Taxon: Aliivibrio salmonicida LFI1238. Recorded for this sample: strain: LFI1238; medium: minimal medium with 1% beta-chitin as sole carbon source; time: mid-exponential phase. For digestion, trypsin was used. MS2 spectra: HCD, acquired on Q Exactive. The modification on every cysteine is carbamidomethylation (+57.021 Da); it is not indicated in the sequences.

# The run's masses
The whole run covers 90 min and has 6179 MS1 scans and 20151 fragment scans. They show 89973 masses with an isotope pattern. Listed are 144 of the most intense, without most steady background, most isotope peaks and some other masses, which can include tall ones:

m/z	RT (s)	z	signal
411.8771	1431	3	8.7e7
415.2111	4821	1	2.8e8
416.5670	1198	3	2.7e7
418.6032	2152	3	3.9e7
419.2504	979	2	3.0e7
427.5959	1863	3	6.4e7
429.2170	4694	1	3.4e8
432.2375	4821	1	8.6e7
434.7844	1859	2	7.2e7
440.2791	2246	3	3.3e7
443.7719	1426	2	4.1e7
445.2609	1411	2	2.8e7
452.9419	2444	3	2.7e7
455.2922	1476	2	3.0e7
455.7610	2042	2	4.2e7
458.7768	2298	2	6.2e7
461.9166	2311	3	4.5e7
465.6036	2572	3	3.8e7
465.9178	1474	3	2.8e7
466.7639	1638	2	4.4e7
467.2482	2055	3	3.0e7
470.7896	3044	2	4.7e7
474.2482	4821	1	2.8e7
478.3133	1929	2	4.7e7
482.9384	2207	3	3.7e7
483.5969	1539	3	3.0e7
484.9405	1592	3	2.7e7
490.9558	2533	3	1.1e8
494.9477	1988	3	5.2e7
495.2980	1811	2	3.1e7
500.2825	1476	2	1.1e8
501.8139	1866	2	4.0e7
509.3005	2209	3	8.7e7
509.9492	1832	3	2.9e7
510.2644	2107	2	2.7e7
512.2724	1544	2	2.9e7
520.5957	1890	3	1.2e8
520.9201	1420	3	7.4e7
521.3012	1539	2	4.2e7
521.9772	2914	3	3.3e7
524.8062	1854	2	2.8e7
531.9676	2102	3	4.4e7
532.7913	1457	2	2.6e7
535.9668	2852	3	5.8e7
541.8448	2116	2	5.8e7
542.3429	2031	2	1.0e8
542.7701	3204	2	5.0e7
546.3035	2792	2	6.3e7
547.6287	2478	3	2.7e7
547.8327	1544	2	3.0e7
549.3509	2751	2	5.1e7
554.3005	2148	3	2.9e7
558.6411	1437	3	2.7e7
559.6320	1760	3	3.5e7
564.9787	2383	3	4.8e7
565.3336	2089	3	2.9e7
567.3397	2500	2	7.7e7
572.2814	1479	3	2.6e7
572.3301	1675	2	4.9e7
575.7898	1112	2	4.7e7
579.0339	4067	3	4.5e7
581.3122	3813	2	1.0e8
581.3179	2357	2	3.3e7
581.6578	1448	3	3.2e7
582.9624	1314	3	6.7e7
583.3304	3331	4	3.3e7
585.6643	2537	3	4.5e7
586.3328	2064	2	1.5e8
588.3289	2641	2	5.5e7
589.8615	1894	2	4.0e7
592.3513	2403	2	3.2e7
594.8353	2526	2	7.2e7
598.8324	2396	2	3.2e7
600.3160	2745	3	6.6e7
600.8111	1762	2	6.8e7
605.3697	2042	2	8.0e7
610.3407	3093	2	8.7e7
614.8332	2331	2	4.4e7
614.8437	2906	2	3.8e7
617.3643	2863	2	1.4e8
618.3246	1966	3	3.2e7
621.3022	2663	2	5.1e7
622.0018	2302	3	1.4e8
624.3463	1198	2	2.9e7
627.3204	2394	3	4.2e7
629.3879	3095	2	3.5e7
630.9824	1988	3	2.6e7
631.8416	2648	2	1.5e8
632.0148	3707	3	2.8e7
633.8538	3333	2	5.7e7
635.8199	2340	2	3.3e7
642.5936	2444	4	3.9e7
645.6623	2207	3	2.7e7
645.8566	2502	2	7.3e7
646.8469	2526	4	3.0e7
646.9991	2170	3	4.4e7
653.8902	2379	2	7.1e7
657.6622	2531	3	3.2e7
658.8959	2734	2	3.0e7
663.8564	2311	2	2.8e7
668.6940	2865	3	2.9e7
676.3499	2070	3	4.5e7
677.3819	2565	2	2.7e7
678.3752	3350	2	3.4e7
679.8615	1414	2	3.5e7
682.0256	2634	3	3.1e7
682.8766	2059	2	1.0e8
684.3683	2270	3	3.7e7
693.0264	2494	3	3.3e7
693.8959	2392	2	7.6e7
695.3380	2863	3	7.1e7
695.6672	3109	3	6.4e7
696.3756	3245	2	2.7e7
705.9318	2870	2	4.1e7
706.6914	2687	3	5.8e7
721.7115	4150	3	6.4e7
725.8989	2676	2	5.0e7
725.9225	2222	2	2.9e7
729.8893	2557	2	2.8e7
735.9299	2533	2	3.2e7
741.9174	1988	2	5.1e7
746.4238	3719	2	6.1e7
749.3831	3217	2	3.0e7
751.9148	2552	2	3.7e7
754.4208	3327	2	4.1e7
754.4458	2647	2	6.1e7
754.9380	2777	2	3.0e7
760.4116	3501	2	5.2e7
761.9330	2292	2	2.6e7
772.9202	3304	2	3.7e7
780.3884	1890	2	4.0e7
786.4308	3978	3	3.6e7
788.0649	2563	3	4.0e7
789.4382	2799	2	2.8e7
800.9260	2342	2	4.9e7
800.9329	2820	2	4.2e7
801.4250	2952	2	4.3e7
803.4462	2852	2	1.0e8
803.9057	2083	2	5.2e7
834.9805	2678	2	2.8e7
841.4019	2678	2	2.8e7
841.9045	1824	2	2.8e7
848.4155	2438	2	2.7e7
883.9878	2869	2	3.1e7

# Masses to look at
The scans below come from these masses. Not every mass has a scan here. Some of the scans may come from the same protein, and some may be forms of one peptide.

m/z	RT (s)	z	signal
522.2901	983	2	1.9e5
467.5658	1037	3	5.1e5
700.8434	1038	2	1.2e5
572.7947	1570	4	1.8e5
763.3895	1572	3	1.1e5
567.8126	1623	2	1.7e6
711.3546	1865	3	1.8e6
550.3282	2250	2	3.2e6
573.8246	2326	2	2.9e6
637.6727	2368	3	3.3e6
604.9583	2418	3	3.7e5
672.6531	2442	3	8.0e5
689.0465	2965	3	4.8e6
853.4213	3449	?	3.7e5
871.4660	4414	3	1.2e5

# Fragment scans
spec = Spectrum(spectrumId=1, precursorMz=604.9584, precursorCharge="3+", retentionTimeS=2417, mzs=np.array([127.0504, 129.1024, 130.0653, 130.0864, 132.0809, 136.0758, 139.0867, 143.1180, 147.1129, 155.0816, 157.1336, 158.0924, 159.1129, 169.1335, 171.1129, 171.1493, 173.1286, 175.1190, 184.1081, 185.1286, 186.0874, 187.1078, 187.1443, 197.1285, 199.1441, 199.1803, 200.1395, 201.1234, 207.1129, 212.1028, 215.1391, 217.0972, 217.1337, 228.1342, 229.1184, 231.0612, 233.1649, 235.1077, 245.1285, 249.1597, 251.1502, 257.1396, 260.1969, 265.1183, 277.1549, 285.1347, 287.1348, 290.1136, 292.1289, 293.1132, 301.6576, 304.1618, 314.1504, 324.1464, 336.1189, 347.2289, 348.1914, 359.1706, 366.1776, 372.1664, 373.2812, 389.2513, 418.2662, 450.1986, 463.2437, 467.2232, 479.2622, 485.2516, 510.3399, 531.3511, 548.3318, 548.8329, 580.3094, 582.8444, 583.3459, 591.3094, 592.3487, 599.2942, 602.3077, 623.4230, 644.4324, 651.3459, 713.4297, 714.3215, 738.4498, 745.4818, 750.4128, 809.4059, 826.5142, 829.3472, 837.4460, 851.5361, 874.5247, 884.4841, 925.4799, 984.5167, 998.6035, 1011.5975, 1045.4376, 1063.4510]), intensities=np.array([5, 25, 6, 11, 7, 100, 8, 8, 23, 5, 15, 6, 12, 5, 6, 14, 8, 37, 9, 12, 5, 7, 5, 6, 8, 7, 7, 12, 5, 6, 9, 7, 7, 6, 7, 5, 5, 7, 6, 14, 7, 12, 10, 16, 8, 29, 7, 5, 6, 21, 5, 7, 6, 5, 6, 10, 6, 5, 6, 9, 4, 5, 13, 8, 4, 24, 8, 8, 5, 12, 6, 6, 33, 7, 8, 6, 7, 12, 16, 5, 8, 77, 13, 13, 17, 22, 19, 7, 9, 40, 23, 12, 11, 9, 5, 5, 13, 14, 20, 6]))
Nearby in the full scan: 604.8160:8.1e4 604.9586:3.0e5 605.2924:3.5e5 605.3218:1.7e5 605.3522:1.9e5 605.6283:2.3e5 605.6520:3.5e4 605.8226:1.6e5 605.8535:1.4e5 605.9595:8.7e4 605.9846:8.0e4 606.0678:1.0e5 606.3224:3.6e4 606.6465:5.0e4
Peptide candidates:
1. HFSLNDDFSVAIYER, 0.99
Explained peaks: {"175.1190": "y1", "304.1618": "y2", "467.2232": "y3", "580.3094": "y4", "651.3459": "y5", "750.4128": "y6", "837.4460": "y7", "984.5167": "y8", "285.1347": "b2", "372.1664": "b3", "485.2516": "b4", "599.2942": "b5", "714.3215": "b6", "829.3472": "b7", "1063.4510": "b9", "158.0924": "y1-NH3", "287.1348": "y2-NH3", "450.1986": "y3-NH3", "1045.4376": "b9-H2O", "257.1396": "a2", "143.1180": "int(VA-CO)", "157.1336": "int(AI-CO)", "159.1129": "int(SV-CO)", "171.1129": "int(VA)", "173.1286": "int(SL-CO)", "185.1286": "int(AI)", "187.1078": "int(SV)", "200.1395": "int(LN-CO)", "201.1234": "int(SL)", "207.1129": "int(FS-CO)", "217.0972": "int(FS-H2O)", "228.1342": "int(LN)", "231.0612": "int(DD)", "235.1077": "int(FS)", "249.1597": "int(IY-CO)", "265.1183": "int(YE-CO)", "277.1549": "int(IY)", "293.1132": "int(YE)", "348.1914": "int(FSL)", "136.0758": "immonium Y"}
Further peaks fit a co-eluting peptide: GDYETLIASIK (2+, m/z 605.32): y1 147.1129, y2 260.1969, b3 336.1189, y3 347.2289, y4 418.2662, y5 531.3511, y6 644.4324, y7 745.4818, y8 874.5247

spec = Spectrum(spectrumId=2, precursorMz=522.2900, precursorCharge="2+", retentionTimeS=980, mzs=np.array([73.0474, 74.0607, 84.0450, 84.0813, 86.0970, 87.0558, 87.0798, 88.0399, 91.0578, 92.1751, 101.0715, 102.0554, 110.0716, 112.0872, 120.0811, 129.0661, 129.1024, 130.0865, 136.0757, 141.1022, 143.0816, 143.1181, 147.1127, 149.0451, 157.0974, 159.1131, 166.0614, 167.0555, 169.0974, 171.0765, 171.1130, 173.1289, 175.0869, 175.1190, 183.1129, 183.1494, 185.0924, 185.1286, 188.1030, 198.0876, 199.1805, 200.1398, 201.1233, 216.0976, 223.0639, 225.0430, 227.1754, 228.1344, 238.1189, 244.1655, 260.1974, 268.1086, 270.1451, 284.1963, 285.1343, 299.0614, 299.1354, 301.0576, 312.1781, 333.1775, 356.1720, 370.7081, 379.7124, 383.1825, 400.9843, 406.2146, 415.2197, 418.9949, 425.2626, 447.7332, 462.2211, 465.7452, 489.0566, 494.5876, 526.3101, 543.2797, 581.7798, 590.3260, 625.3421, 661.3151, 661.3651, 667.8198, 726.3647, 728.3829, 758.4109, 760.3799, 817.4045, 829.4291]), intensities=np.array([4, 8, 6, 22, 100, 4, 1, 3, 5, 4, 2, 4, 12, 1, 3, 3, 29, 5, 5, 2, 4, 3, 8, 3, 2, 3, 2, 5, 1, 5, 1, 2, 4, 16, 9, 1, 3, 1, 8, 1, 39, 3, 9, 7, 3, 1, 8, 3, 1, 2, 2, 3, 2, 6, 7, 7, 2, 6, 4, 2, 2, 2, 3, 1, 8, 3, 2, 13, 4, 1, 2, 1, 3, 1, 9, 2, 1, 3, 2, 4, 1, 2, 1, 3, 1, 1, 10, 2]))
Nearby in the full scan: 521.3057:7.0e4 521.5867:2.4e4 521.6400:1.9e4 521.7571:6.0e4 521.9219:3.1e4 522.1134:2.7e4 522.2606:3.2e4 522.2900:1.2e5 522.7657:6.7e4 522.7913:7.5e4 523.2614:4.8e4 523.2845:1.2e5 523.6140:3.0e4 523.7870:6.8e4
Peptide candidates:
1. IIGVAQEGEK, 0.99
Explained peaks: {"147.1127": "y1", "333.1775": "y3", "462.2211": "y4", "661.3151": "y6", "760.3799": "y7", "817.4045": "y8", "465.7452": "y9²⁺", "227.1754": "b2", "284.1963": "b3", "129.1024": "y1-H2O", "130.0865": "y1-NH3", "199.1805": "a2", "228.1344": "int(GVA)", "84.0450": "immonium E-H2O", "84.0813": "immonium K-NH3", "86.0970": "immonium L/I", "101.0715": "immonium Q", "102.0554": "immonium E"}

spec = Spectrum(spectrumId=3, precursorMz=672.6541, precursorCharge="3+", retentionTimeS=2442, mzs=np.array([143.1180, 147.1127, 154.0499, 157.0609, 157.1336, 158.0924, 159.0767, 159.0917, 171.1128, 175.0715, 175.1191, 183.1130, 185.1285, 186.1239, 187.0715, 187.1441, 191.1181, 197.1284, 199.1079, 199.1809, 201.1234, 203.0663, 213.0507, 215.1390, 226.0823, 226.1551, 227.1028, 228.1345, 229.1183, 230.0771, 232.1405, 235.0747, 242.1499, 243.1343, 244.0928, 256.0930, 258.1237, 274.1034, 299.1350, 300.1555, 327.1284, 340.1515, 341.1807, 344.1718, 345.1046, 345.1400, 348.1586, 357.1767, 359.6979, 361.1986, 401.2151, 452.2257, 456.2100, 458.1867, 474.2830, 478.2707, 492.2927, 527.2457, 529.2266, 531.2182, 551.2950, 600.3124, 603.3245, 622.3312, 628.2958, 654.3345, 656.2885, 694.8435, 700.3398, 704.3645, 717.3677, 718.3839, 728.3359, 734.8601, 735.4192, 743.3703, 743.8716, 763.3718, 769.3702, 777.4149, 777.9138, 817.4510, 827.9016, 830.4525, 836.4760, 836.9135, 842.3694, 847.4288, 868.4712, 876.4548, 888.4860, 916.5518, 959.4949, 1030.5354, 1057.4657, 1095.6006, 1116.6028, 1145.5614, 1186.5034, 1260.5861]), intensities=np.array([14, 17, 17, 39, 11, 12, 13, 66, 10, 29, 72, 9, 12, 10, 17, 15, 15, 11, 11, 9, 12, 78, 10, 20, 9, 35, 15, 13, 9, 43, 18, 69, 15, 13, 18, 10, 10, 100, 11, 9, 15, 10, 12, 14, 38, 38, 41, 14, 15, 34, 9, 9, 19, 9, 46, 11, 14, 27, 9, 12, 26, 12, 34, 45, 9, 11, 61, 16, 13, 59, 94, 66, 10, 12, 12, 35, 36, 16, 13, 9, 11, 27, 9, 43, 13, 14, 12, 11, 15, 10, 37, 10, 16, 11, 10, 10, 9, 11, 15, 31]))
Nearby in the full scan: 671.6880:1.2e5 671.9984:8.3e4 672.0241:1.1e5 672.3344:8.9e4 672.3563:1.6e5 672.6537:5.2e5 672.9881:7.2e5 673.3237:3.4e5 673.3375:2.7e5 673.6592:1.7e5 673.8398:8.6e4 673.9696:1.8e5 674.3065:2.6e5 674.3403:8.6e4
Peptide candidates:
1. SDAAWPKDDAELNELWR, 0.99
Explained peaks: {"175.1191": "y1", "361.1986": "y2", "474.2830": "y3", "603.3245": "y4", "717.3677": "y5", "830.4525": "y6", "959.4949": "y7", "1030.5354": "y8", "1145.5614": "y9", "1260.5861": "y10", "694.8435": "y11²⁺", "743.3703": "y12²⁺", "203.0663": "b2", "274.1034": "b3", "345.1400": "b4", "531.2182": "b5", "1057.4657": "b10", "1186.5034": "b11", "158.0924": "y1-NH3", "344.1718": "y2-NH3", "700.3398": "y5-NH3", "734.8601": "y12-NH3²⁺", "827.9016": "y13-NH3²⁺", "256.0930": "b3-H2O", "327.1284": "b4-H2O", "175.0715": "a2", "341.1807": "int(PKD)", "357.1767": "int(ELN)", "456.2100": "int(PKDD)", "527.2457": "int(PKDDA)", "656.2885": "int(PKDDAE)", "159.0917": "immonium W", "743.8716": "y12²⁺ 13C"}

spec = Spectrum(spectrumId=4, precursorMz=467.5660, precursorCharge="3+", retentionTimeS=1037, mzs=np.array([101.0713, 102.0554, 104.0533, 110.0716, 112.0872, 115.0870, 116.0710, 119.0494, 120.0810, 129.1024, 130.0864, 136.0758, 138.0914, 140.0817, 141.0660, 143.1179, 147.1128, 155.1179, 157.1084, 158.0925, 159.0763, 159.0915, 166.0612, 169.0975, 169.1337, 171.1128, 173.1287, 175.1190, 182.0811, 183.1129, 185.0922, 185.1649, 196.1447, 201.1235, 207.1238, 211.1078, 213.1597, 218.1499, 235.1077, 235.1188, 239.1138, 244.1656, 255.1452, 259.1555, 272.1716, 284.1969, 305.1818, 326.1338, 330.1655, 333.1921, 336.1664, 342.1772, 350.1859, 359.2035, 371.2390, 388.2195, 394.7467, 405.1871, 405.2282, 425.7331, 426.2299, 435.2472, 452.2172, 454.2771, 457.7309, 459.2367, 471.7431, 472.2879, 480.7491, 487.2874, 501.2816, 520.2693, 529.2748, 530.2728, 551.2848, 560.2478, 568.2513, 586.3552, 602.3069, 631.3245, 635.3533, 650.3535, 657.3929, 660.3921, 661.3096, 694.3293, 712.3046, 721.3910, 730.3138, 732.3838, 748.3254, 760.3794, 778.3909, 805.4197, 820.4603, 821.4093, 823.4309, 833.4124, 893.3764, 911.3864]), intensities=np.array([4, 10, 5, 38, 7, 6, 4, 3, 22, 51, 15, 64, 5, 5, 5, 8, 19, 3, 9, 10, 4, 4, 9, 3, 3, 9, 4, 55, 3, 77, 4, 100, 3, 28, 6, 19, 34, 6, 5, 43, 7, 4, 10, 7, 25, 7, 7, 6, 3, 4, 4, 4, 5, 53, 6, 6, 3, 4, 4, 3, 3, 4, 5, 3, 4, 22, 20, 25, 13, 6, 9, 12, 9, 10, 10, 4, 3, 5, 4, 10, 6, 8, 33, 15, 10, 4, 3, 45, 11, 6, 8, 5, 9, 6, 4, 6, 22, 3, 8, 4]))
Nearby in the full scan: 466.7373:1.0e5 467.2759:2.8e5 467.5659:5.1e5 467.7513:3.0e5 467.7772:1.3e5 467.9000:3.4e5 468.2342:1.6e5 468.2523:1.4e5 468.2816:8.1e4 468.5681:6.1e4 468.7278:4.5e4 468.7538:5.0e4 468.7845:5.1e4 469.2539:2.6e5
Peptide candidates:
1. EVDPHTSYLSPR, 0.99
Explained peaks: {"175.1190": "y1", "272.1716": "y2", "359.2035": "y3", "472.2879": "y4", "635.3533": "y5", "823.4309": "y7", "480.7491": "y8²⁺", "529.2748": "y9²⁺", "157.1084": "y1-H2O", "158.0925": "y1-NH3", "255.1452": "y2-NH3", "342.1772": "y3-NH3", "454.2771": "y4-H2O", "805.4197": "y7-H2O", "471.7431": "y8-H2O²⁺", "520.2693": "y9-H2O²⁺", "211.1078": "b2-H2O", "326.1338": "b3-H2O", "560.2478": "b5-H2O", "748.3254": "b7-H2O", "911.3864": "b8-H2O", "102.0554": "a1", "201.1235": "a2", "336.1664": "int(PHT)", "110.0716": "immonium H", "112.0872": "immonium R-NH3", "136.0758": "immonium Y"}

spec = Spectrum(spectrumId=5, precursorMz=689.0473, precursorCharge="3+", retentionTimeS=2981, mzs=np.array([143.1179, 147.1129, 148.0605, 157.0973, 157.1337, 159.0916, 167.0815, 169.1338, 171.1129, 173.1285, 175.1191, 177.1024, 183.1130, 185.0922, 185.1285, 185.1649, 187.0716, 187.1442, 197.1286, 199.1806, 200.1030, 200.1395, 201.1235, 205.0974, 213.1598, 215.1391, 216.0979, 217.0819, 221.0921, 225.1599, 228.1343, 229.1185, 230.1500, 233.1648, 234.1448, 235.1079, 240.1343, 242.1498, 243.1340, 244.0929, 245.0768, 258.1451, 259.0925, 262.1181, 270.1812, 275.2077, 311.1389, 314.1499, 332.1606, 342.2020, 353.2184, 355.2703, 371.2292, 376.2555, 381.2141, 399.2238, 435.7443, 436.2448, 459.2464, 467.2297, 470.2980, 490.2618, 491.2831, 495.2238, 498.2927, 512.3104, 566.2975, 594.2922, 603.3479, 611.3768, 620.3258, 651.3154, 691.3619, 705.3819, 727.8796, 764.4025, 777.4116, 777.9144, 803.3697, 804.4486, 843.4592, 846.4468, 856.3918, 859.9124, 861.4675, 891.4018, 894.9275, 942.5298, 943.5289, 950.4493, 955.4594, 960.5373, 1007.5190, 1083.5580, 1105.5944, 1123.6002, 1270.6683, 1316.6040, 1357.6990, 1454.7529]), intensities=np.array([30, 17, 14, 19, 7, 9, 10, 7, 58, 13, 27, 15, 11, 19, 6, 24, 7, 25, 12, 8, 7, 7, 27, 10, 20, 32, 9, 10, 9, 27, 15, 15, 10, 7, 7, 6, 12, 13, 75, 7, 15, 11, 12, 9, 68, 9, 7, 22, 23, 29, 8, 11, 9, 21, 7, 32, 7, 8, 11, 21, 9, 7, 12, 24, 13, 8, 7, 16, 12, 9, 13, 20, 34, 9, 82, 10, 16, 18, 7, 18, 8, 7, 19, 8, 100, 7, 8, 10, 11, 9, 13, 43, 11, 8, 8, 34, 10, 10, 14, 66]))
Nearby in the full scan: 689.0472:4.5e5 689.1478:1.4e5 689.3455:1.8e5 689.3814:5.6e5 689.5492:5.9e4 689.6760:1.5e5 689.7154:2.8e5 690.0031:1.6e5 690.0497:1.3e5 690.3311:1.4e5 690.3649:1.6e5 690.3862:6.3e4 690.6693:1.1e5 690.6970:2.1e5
Peptide candidates:
1. IGVLEVPSFYVGLAEDTKK, 0.98
Explained peaks: {"147.1129": "y1", "275.2077": "y2", "376.2555": "y3", "491.2831": "y4", "620.3258": "y5", "691.3619": "y6", "804.4486": "y7", "861.4675": "y8", "960.5373": "y9", "1123.6002": "y10", "1270.6683": "y11", "1357.6990": "y12", "1454.7529": "y13", "727.8796": "y13²⁺", "777.4116": "y14²⁺", "171.1129": "b2", "270.1812": "b3", "512.3104": "b5", "611.3768": "b6", "942.5298": "b9", "1105.5944": "b10", "843.4592": "y8-H2O", "143.1179": "a2", "242.1498": "int(GLA)", "314.1499": "int(PSF-H2O)", "332.1606": "int(PSF)", "342.2020": "int(VLE)", "399.2238": "int(GVLE)", "467.2297": "int(FYVG)", "495.2238": "int(PSFY)", "594.2922": "int(PSFYV)", "651.3154": "int(PSFYVG)", "777.9144": "y14²⁺ 13C", "943.5289": "b9 13C"}

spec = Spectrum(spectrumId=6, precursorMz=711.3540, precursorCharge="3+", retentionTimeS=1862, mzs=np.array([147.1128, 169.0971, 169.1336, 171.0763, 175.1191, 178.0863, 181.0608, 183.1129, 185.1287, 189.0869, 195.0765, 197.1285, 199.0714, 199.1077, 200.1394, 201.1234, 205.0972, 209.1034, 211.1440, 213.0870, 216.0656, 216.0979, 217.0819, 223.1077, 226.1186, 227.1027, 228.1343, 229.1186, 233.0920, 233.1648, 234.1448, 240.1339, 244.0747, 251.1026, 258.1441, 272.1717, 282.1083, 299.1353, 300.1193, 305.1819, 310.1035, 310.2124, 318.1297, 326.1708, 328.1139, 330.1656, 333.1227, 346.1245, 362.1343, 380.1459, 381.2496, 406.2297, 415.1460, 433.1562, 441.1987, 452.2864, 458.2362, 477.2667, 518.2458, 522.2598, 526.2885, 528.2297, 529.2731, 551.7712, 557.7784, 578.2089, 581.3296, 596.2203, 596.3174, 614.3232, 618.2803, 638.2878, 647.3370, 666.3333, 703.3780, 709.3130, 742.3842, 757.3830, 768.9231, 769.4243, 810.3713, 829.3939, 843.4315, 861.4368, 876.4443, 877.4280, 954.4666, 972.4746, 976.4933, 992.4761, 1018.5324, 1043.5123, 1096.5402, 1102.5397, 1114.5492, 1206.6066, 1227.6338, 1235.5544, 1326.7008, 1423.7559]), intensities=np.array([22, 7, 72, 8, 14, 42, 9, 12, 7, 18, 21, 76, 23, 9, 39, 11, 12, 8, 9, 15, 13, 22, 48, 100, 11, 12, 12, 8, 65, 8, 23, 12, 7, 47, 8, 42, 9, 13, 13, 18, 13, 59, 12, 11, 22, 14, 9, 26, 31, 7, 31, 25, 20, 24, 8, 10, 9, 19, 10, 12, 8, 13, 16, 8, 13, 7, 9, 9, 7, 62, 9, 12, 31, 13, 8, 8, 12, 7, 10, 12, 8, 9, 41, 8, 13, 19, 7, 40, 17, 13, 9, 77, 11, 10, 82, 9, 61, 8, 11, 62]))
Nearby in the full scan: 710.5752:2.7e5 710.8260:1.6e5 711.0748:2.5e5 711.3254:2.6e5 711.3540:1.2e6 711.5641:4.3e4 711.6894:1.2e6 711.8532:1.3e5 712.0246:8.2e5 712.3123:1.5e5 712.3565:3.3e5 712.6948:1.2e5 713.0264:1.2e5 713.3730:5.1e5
Peptide candidates:
1. YSETDLPVLAAETQHATASK, 0.99
Explained peaks: {"147.1128": "y1", "234.1448": "y2", "305.1819": "y3", "406.2297": "y4", "477.2667": "y5", "614.3232": "y6", "742.3842": "y7", "843.4315": "y8", "972.4746": "y9", "1043.5123": "y10", "522.2598": "y10²⁺", "1114.5492": "y11", "557.7784": "y11²⁺", "1227.6338": "y12", "1326.7008": "y13", "1423.7559": "y14", "768.9231": "y15²⁺", "251.1026": "b2", "380.1459": "b3", "596.2203": "b5", "596.3174": "y6-H2O", "954.4666": "y9-H2O", "1096.5402": "y11-H2O", "703.3780": "y14-H2O²⁺", "976.4933": "y19-NH3²⁺", "233.0920": "b2-H2O", "362.1343": "b3-H2O", "578.2089": "b5-H2O", "223.1077": "a2", "169.1336": "int(PV-CO)", "185.1287": "int(LA)", "189.0869": "int(SE-CO)", "197.1285": "int(PV)", "199.0714": "int(SE-H2O)", "201.1234": "int(DL-CO)", "209.1034": "int(HA)", "211.1440": "int(LP)", "217.0819": "int(SE)", "229.1186": "int(DL)", "300.1193": "int(SET-H2O)", "310.2124": "int(LPV)", "318.1297": "int(SET)", "326.1708": "int(DLP)", "328.1139": "int(ETD-H2O)", "330.1656": "int(TDL)", "346.1245": "int(ETD)", "381.2496": "int(PVLA)", "433.1562": "int(SETD)", "452.2864": "int(PVLAA)", "581.3296": "int(PVLAAE)", "769.4243": "y15²⁺ 13C"}

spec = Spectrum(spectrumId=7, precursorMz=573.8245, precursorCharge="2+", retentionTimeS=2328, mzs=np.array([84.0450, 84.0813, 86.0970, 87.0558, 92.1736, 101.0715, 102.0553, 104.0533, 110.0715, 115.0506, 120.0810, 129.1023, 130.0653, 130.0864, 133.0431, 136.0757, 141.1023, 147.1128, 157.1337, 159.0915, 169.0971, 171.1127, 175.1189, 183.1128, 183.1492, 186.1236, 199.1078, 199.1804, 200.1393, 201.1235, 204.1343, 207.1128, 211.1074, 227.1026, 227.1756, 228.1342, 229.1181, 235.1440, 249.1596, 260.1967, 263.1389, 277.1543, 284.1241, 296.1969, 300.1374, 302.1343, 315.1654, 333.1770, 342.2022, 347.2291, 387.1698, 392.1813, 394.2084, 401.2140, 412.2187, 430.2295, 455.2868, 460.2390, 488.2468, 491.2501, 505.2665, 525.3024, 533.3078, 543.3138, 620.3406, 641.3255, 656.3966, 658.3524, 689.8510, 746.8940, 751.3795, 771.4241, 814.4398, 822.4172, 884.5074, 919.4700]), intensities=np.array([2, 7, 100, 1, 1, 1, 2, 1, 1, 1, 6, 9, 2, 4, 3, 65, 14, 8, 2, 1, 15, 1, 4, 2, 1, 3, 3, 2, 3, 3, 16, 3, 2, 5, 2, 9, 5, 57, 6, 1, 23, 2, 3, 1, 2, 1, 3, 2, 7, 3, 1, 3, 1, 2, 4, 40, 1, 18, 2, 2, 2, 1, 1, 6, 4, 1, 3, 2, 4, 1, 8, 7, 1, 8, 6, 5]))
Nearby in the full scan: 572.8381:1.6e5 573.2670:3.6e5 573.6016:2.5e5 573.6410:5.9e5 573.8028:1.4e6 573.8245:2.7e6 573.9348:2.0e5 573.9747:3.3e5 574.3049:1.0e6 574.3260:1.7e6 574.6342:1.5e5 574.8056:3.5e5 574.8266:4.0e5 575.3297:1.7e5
Peptide candidates:
1. VYLDILPEGK, 0.99
Explained peaks: {"147.1128": "y1", "204.1343": "y2", "333.1770": "y3", "430.2295": "y4", "543.3138": "y5", "656.3966": "y6", "771.4241": "y7", "884.5074": "y8", "263.1389": "b2", "491.2501": "b4", "129.1023": "y1-H2O", "130.0864": "y1-NH3", "186.1236": "y2-H2O", "315.1654": "y3-H2O", "412.2187": "y4-H2O", "525.3024": "y5-H2O", "235.1440": "a2", "199.1078": "int(PE-CO)", "199.1804": "int(IL-CO)", "201.1235": "int(LD-CO)", "227.1026": "int(PE)", "227.1756": "int(IL)", "229.1181": "int(LD)", "249.1596": "int(YL-CO)", "277.1543": "int(YL)", "284.1241": "int(PEG)", "342.2022": "int(LDI)", "392.1813": "int(YLD)", "455.2868": "int(LDIL)", "505.2665": "int(YLDI)", "84.0450": "immonium E-H2O", "84.0813": "immonium K-NH3", "86.0970": "immonium L/I", "102.0553": "immonium E", "136.0757": "immonium Y"}
Further peaks fit a co-eluting peptide: GGIPAMSWSLK (2+, m/z 573.80): b2 115.0506, b3 228.1342, y2 260.1967, y3 347.2291, y4 533.3078, y5 620.3406, y6 751.3795, y7 822.4172, y8 919.4700

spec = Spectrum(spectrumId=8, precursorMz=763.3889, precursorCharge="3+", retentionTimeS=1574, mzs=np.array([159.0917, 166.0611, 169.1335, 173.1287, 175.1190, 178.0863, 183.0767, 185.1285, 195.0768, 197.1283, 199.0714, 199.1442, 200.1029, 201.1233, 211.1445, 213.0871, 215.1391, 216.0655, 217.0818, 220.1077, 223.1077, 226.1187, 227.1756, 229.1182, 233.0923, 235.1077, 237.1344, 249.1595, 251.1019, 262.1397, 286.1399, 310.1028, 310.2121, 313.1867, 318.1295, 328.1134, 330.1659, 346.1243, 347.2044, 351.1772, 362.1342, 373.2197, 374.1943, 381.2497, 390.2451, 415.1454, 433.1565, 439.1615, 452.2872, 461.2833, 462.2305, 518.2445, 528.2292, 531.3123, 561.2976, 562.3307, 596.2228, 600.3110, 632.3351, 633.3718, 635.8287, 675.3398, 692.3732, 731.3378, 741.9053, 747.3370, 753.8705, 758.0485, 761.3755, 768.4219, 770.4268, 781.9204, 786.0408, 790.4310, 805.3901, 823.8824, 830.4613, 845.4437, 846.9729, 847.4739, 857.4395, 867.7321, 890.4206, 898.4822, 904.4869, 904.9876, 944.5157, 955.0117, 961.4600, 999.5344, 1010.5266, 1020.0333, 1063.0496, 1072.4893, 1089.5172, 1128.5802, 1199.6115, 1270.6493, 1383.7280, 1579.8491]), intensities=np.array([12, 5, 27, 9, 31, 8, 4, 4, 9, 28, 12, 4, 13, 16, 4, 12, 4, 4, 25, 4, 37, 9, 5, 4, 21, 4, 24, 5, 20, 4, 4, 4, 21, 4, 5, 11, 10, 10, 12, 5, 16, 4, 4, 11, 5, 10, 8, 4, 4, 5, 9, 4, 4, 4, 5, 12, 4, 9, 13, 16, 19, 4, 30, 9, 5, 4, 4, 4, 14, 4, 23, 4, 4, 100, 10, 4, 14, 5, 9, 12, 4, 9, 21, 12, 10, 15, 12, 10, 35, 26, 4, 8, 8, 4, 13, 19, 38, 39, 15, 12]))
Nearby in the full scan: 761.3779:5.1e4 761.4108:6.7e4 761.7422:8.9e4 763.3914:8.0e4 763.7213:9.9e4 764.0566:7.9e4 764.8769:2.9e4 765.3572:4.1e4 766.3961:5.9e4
Compared with scan 6, this peptide measures about 156.10 Da heavier. Recurring here: scan 6's b2 and b5. Moved by the same mass: that scan's y2 to 390.2451 (y3 here), y3 to 461.2833 (y4 here), y4 to 562.3307 (y5 here), y5 to 633.3718 (y6 here), y6 to 770.4268 (y7 here).
Peptide candidates:
1. YSETDLPVLAAETQHATASKR, 0.99
Explained peaks: {"175.1190": "y1", "390.2451": "y3", "461.2833": "y4", "562.3307": "y5", "633.3718": "y6", "770.4268": "y7", "898.4822": "y8", "999.5344": "y9", "1128.5802": "y10", "1199.6115": "y11", "600.3110": "y11²⁺", "1270.6493": "y12", "635.8287": "y12²⁺", "1383.7280": "y13", "692.3732": "y13²⁺", "741.9053": "y14²⁺", "1579.8491": "y15", "790.4310": "y15²⁺", "846.9729": "y16²⁺", "904.4869": "y17²⁺", "955.0117": "y18²⁺", "1063.0496": "y20²⁺", "251.1019": "b2", "596.2228": "b5", "373.2197": "y3-NH3", "781.9204": "y15-NH3²⁺", "1010.5266": "y19-H2O²⁺", "233.0923": "b2-H2O", "362.1342": "b3-H2O", "223.1077": "a2", "169.1335": "int(PV-CO)", "185.1285": "int(LA)", "197.1283": "int(PV)", "199.0714": "int(SE-H2O)", "201.1233": "int(DL-CO)", "211.1445": "int(LP)", "217.0818": "int(SE)", "229.1182": "int(DL)", "310.2121": "int(LPV)", "318.1295": "int(SET)", "328.1134": "int(ETD-H2O)", "330.1659": "int(TDL)", "346.1243": "int(ETD)", "381.2497": "int(PVLA)", "433.1565": "int(SETD)", "452.2872": "int(PVLAA)", "847.4739": "y16²⁺ 13C", "904.9876": "y17²⁺ 13C"}

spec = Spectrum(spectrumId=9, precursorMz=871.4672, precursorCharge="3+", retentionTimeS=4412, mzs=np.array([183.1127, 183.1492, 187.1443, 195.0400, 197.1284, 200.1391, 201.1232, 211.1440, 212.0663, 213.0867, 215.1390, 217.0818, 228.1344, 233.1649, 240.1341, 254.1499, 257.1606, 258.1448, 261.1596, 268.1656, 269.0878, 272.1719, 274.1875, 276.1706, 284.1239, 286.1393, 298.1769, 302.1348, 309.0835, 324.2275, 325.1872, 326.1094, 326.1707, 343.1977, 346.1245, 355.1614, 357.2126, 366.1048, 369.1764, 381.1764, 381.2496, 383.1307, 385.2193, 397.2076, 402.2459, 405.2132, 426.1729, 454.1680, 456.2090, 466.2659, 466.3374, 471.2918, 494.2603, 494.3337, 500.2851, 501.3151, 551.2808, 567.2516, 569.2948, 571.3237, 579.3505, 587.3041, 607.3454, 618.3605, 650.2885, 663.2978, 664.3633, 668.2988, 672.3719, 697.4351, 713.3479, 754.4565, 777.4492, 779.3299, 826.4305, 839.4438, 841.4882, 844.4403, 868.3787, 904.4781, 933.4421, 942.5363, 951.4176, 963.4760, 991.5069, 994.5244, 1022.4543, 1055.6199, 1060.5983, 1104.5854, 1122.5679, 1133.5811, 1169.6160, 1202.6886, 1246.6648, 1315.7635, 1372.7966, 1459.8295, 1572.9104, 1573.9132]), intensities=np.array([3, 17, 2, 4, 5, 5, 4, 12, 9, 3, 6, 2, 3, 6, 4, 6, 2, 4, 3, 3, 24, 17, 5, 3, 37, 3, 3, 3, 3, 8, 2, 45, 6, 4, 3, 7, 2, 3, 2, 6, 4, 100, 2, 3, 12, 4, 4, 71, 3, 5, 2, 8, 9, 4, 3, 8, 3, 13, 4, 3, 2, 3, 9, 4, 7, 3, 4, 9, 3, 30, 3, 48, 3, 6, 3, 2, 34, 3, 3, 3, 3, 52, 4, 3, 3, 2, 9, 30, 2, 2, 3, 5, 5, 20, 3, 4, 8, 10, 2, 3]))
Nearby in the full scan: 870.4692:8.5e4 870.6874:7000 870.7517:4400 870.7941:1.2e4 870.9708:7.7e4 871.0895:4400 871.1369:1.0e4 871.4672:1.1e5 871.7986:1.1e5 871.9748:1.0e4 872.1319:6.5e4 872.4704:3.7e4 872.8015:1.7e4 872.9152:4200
Peptide candidates:
1. N(-nh3)NGGGALTEATALSGLFITSGPVVQVR, 0.20
2. NN(-nh3)GGGALTEATALSGLFITSGPVVQVR, 0.20
Explained peaks (top candidate): {"274.1875": "y2", "402.2459": "y3", "501.3151": "y4", "697.4351": "y6", "754.4565": "y7", "841.4882": "y8", "942.5363": "y9", "1055.6199": "y10", "1202.6886": "y11", "1315.7635": "y12", "1372.7966": "y13", "1459.8295": "y14", "1572.9104": "y15", "212.0663": "b2", "269.0878": "b3", "326.1094": "b4", "383.1307": "b5", "454.1680": "b6", "567.2516": "b7", "668.2988": "b8", "868.3787": "b10", "257.1606": "y2-NH3", "385.2193": "y3-NH3", "195.0400": "b2-NH3", "309.0835": "b4-NH3", "366.1048": "b5-NH3", "650.2885": "b8-H2O", "779.3299": "b9-H2O", "951.4176": "b11-H2O", "1022.4543": "b12-H2O", "426.1729": "a6", "183.1127": "int(LS-H2O)", "187.1443": "int(LT-CO)", "197.1284": "int(PV)", "200.1391": "int(VQ-CO)", "201.1232": "int(LS)", "215.1390": "int(LT)", "228.1344": "int(VQ)", "233.1649": "int(LF-CO)", "240.1341": "int(LSG-H2O)", "254.1499": "int(GPV)", "258.1448": "int(LSG)", "261.1596": "int(LF)", "284.1239": "int(TEA-H2O)", "302.1348": "int(TEA)", "343.1977": "int(GALT)", "357.2126": "int(ATAL)", "405.2132": "int(SGLF)", "1573.9132": "y15 13C"}

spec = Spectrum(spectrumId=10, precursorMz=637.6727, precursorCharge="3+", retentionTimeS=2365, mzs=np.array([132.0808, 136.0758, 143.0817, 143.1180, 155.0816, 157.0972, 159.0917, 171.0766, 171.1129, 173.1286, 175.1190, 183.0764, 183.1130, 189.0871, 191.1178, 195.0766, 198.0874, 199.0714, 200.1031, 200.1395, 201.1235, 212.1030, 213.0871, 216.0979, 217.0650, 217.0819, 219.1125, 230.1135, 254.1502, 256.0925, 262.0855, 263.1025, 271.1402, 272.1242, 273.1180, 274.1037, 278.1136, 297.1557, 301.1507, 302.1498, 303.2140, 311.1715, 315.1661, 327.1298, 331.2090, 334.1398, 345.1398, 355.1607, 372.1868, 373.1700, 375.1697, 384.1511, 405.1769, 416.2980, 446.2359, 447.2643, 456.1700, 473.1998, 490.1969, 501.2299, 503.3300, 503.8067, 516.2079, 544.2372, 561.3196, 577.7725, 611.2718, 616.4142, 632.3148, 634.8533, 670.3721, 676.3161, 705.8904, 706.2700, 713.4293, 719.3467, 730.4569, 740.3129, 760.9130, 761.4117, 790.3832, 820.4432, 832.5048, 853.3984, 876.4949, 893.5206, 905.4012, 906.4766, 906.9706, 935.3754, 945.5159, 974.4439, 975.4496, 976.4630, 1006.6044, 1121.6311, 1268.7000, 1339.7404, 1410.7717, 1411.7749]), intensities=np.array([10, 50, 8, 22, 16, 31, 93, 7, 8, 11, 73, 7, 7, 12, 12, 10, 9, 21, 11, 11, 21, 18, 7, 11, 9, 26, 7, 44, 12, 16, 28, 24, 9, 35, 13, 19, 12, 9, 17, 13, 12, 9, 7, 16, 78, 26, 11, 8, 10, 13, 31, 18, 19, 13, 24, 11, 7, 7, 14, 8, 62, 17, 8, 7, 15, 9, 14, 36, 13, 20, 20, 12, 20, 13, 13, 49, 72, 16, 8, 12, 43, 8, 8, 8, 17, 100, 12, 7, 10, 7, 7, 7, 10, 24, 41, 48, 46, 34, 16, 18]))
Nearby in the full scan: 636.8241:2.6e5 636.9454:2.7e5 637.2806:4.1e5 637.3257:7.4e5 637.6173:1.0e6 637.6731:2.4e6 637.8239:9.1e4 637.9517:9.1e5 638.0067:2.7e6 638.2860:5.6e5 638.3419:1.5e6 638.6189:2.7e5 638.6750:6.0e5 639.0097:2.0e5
Peptide candidates:
1. VGDTQAAFDIYNLSLKR, 0.99
Explained peaks: {"175.1190": "y1", "303.2140": "y2", "416.2980": "y3", "503.3300": "y4", "616.4142": "y5", "730.4569": "y6", "893.5206": "y7", "447.2643": "y7²⁺", "1006.6044": "y8", "503.8067": "y8²⁺", "1121.6311": "y9", "561.3196": "y9²⁺", "1268.7000": "y10", "634.8533": "y10²⁺", "1339.7404": "y11", "670.3721": "y11²⁺", "1410.7717": "y12", "705.8904": "y12²⁺", "820.4432": "y14²⁺", "906.4766": "y16²⁺", "157.0972": "b2", "272.1242": "b3", "373.1700": "b4", "501.2299": "b5", "905.4012": "b9", "200.1395": "y3-NH3²⁺", "713.4293": "y6-NH3", "876.4949": "y7-NH3", "760.9130": "y13-H2O²⁺", "761.4117": "y13-NH3²⁺", "355.1607": "b4-H2O", "143.0817": "int(AA)", "173.1286": "int(LS-CO)", "183.1130": "int(LS-H2O)", "189.0871": "int(DT-CO)", "191.1178": "int(AF-CO)", "199.0714": "int(DT-H2O)", "200.1031": "int(QA)", "201.1235": "int(LS)", "212.1030": "int(TQ-H2O)", "217.0819": "int(DT)", "219.1125": "int(AF)", "230.1135": "int(TQ)", "256.0925": "int(GDT-H2O)", "263.1025": "int(FD)", "271.1402": "int(QAA)", "274.1037": "int(GDT)", "278.1136": "int(YN)", "297.1557": "int(NLS-H2O)", "301.1507": "int(TQA)", "315.1661": "int(NLS)", "327.1298": "int(DTQ-H2O)", "334.1398": "int(AFD)", "345.1398": "int(DTQ)", "372.1868": "int(TQAA)", "405.1769": "int(AAFD)", "136.0758": "immonium Y", "906.9706": "y16²⁺ 13C", "1411.7749": "y12 13C"}

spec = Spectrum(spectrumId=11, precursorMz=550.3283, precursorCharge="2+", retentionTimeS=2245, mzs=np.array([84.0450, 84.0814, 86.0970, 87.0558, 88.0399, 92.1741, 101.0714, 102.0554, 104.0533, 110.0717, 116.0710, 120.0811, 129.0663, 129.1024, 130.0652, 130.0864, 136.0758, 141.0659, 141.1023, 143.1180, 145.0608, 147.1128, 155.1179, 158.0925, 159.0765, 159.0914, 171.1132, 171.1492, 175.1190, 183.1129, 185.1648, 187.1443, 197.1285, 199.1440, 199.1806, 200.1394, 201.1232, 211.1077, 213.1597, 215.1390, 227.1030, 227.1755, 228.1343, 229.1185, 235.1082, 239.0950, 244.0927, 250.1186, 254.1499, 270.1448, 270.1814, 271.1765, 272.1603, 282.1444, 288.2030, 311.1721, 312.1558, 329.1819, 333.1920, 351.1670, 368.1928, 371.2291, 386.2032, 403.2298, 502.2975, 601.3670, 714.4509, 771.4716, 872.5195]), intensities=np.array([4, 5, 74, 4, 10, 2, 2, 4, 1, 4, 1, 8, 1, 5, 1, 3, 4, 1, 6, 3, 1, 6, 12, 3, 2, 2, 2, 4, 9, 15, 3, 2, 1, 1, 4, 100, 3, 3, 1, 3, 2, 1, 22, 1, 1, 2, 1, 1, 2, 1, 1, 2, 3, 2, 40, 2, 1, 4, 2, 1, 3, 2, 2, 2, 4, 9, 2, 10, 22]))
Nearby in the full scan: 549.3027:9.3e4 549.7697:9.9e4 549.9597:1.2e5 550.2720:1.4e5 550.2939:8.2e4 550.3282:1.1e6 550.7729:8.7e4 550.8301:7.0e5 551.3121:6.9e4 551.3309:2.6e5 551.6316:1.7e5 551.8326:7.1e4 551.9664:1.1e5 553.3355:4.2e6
Peptide candidates:
1. NITGIVVDLR, 0.99
Explained peaks: {"175.1190": "y1", "288.2030": "y2", "403.2298": "y3", "502.2975": "y4", "601.3670": "y5", "714.4509": "y6", "771.4716": "y7", "872.5195": "y8", "228.1343": "b2", "329.1819": "b3", "386.2032": "b4", "158.0925": "y1-NH3", "271.1765": "y2-NH3", "211.1077": "b2-NH3", "311.1721": "b3-H2O", "312.1558": "b3-NH3", "368.1928": "b4-H2O", "87.0558": "a1", "200.1394": "a2", "141.0659": "int(TG-H2O)", "143.1180": "int(GI-CO)", "159.0765": "int(TG)", "171.1132": "int(GI)", "171.1492": "int(VV-CO)", "185.1648": "int(IV-CO)", "187.1443": "int(IT-CO)", "197.1285": "int(IT-H2O)", "199.1440": "int(VV)", "201.1232": "int(DL-CO)", "213.1597": "int(IV)", "215.1390": "int(IT)", "229.1185": "int(DL)", "254.1499": "int(ITG-H2O)", "270.1814": "int(GIV)", "272.1603": "int(ITG)", "371.2291": "int(TGIV)", "86.0970": "immonium L/I", "88.0399": "immonium D"}

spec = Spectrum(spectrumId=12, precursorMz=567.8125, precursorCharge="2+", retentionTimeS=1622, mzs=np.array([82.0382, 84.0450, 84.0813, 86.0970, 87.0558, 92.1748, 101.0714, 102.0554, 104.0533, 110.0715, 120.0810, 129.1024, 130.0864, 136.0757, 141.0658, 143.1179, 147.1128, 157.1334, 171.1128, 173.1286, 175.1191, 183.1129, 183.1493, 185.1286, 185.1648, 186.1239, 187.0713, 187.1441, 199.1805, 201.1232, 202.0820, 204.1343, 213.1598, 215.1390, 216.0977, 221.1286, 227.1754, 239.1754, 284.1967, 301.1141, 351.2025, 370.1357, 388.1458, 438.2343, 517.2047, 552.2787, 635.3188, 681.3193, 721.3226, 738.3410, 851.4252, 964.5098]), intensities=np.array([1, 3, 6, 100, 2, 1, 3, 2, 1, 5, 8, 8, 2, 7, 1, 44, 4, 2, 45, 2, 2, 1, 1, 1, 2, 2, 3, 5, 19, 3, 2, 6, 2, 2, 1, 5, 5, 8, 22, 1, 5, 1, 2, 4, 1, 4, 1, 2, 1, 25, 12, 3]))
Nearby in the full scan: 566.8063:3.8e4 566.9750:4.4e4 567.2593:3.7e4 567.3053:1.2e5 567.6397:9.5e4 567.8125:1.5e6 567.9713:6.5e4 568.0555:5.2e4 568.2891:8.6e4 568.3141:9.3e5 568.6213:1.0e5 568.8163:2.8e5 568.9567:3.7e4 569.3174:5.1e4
Peptide candidates:
1. AVILGENSFGK, 0.99
Explained peaks: {"147.1128": "y1", "204.1343": "y2", "351.2025": "y3", "438.2343": "y4", "552.2787": "y5", "681.3193": "y6", "738.3410": "y7", "851.4252": "y8", "964.5098": "y9", "171.1128": "b2", "284.1967": "b3", "129.1024": "y1-H2O", "130.0864": "y1-NH3", "186.1239": "y2-H2O", "143.1179": "a2", "185.1648": "int(VI-CO)", "187.0713": "int(GE)", "199.1805": "int(IL-CO)", "202.0820": "int(NS)", "213.1598": "int(VI)", "227.1754": "int(IL)", "301.1141": "int(GEN)", "388.1458": "int(GENS)", "84.0450": "immonium E-H2O", "84.0813": "immonium K-NH3", "86.0970": "immonium L/I", "87.0558": "immonium N", "102.0554": "immonium E", "120.0810": "immonium F"}

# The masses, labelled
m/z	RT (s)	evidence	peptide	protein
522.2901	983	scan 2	IIGVAQEGEK	prc
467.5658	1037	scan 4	EVDPHTSYLSPR	prc
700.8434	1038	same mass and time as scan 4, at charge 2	EVDPHTSYLSPR	prc
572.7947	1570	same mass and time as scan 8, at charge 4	YSETDLPVLAAETQHATASKR	prc
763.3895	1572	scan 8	YSETDLPVLAAETQHATASKR	prc
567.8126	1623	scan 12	AVILGENSFGK	prc
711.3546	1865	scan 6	YSETDLPVLAAETQHATASK	prc
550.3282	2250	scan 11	NITGIVVDLR	prc
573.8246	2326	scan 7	VYLDILPEGK	prc
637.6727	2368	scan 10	VGDTQAAFDIYNLSLKR	prc
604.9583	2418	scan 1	HFSLNDDFSVAIYER	prc
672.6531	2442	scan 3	SDAAWPKDDAELNELWR	prc
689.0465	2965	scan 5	IGVLEVPSFYVGLAEDTKK	prc
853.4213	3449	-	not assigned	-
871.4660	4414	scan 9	N(-nh3)NGGGALTEATALSGLFITSGPVVQVR (only a guess)	prc, if the peptide is right

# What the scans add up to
- Scans 1, 2, 3, 4, 5, 6, 7, 8, 10, 11 and 12: 11 peptides of Tail-specific protease (prc, B6ELC6). These scans cover residues 32-52, 64-78, 111-127, 156-172, 226-237, 287-296, 320-329, 363-381, 390-399 and 473-483 of its 672 residues. Scan 9 may belong here too.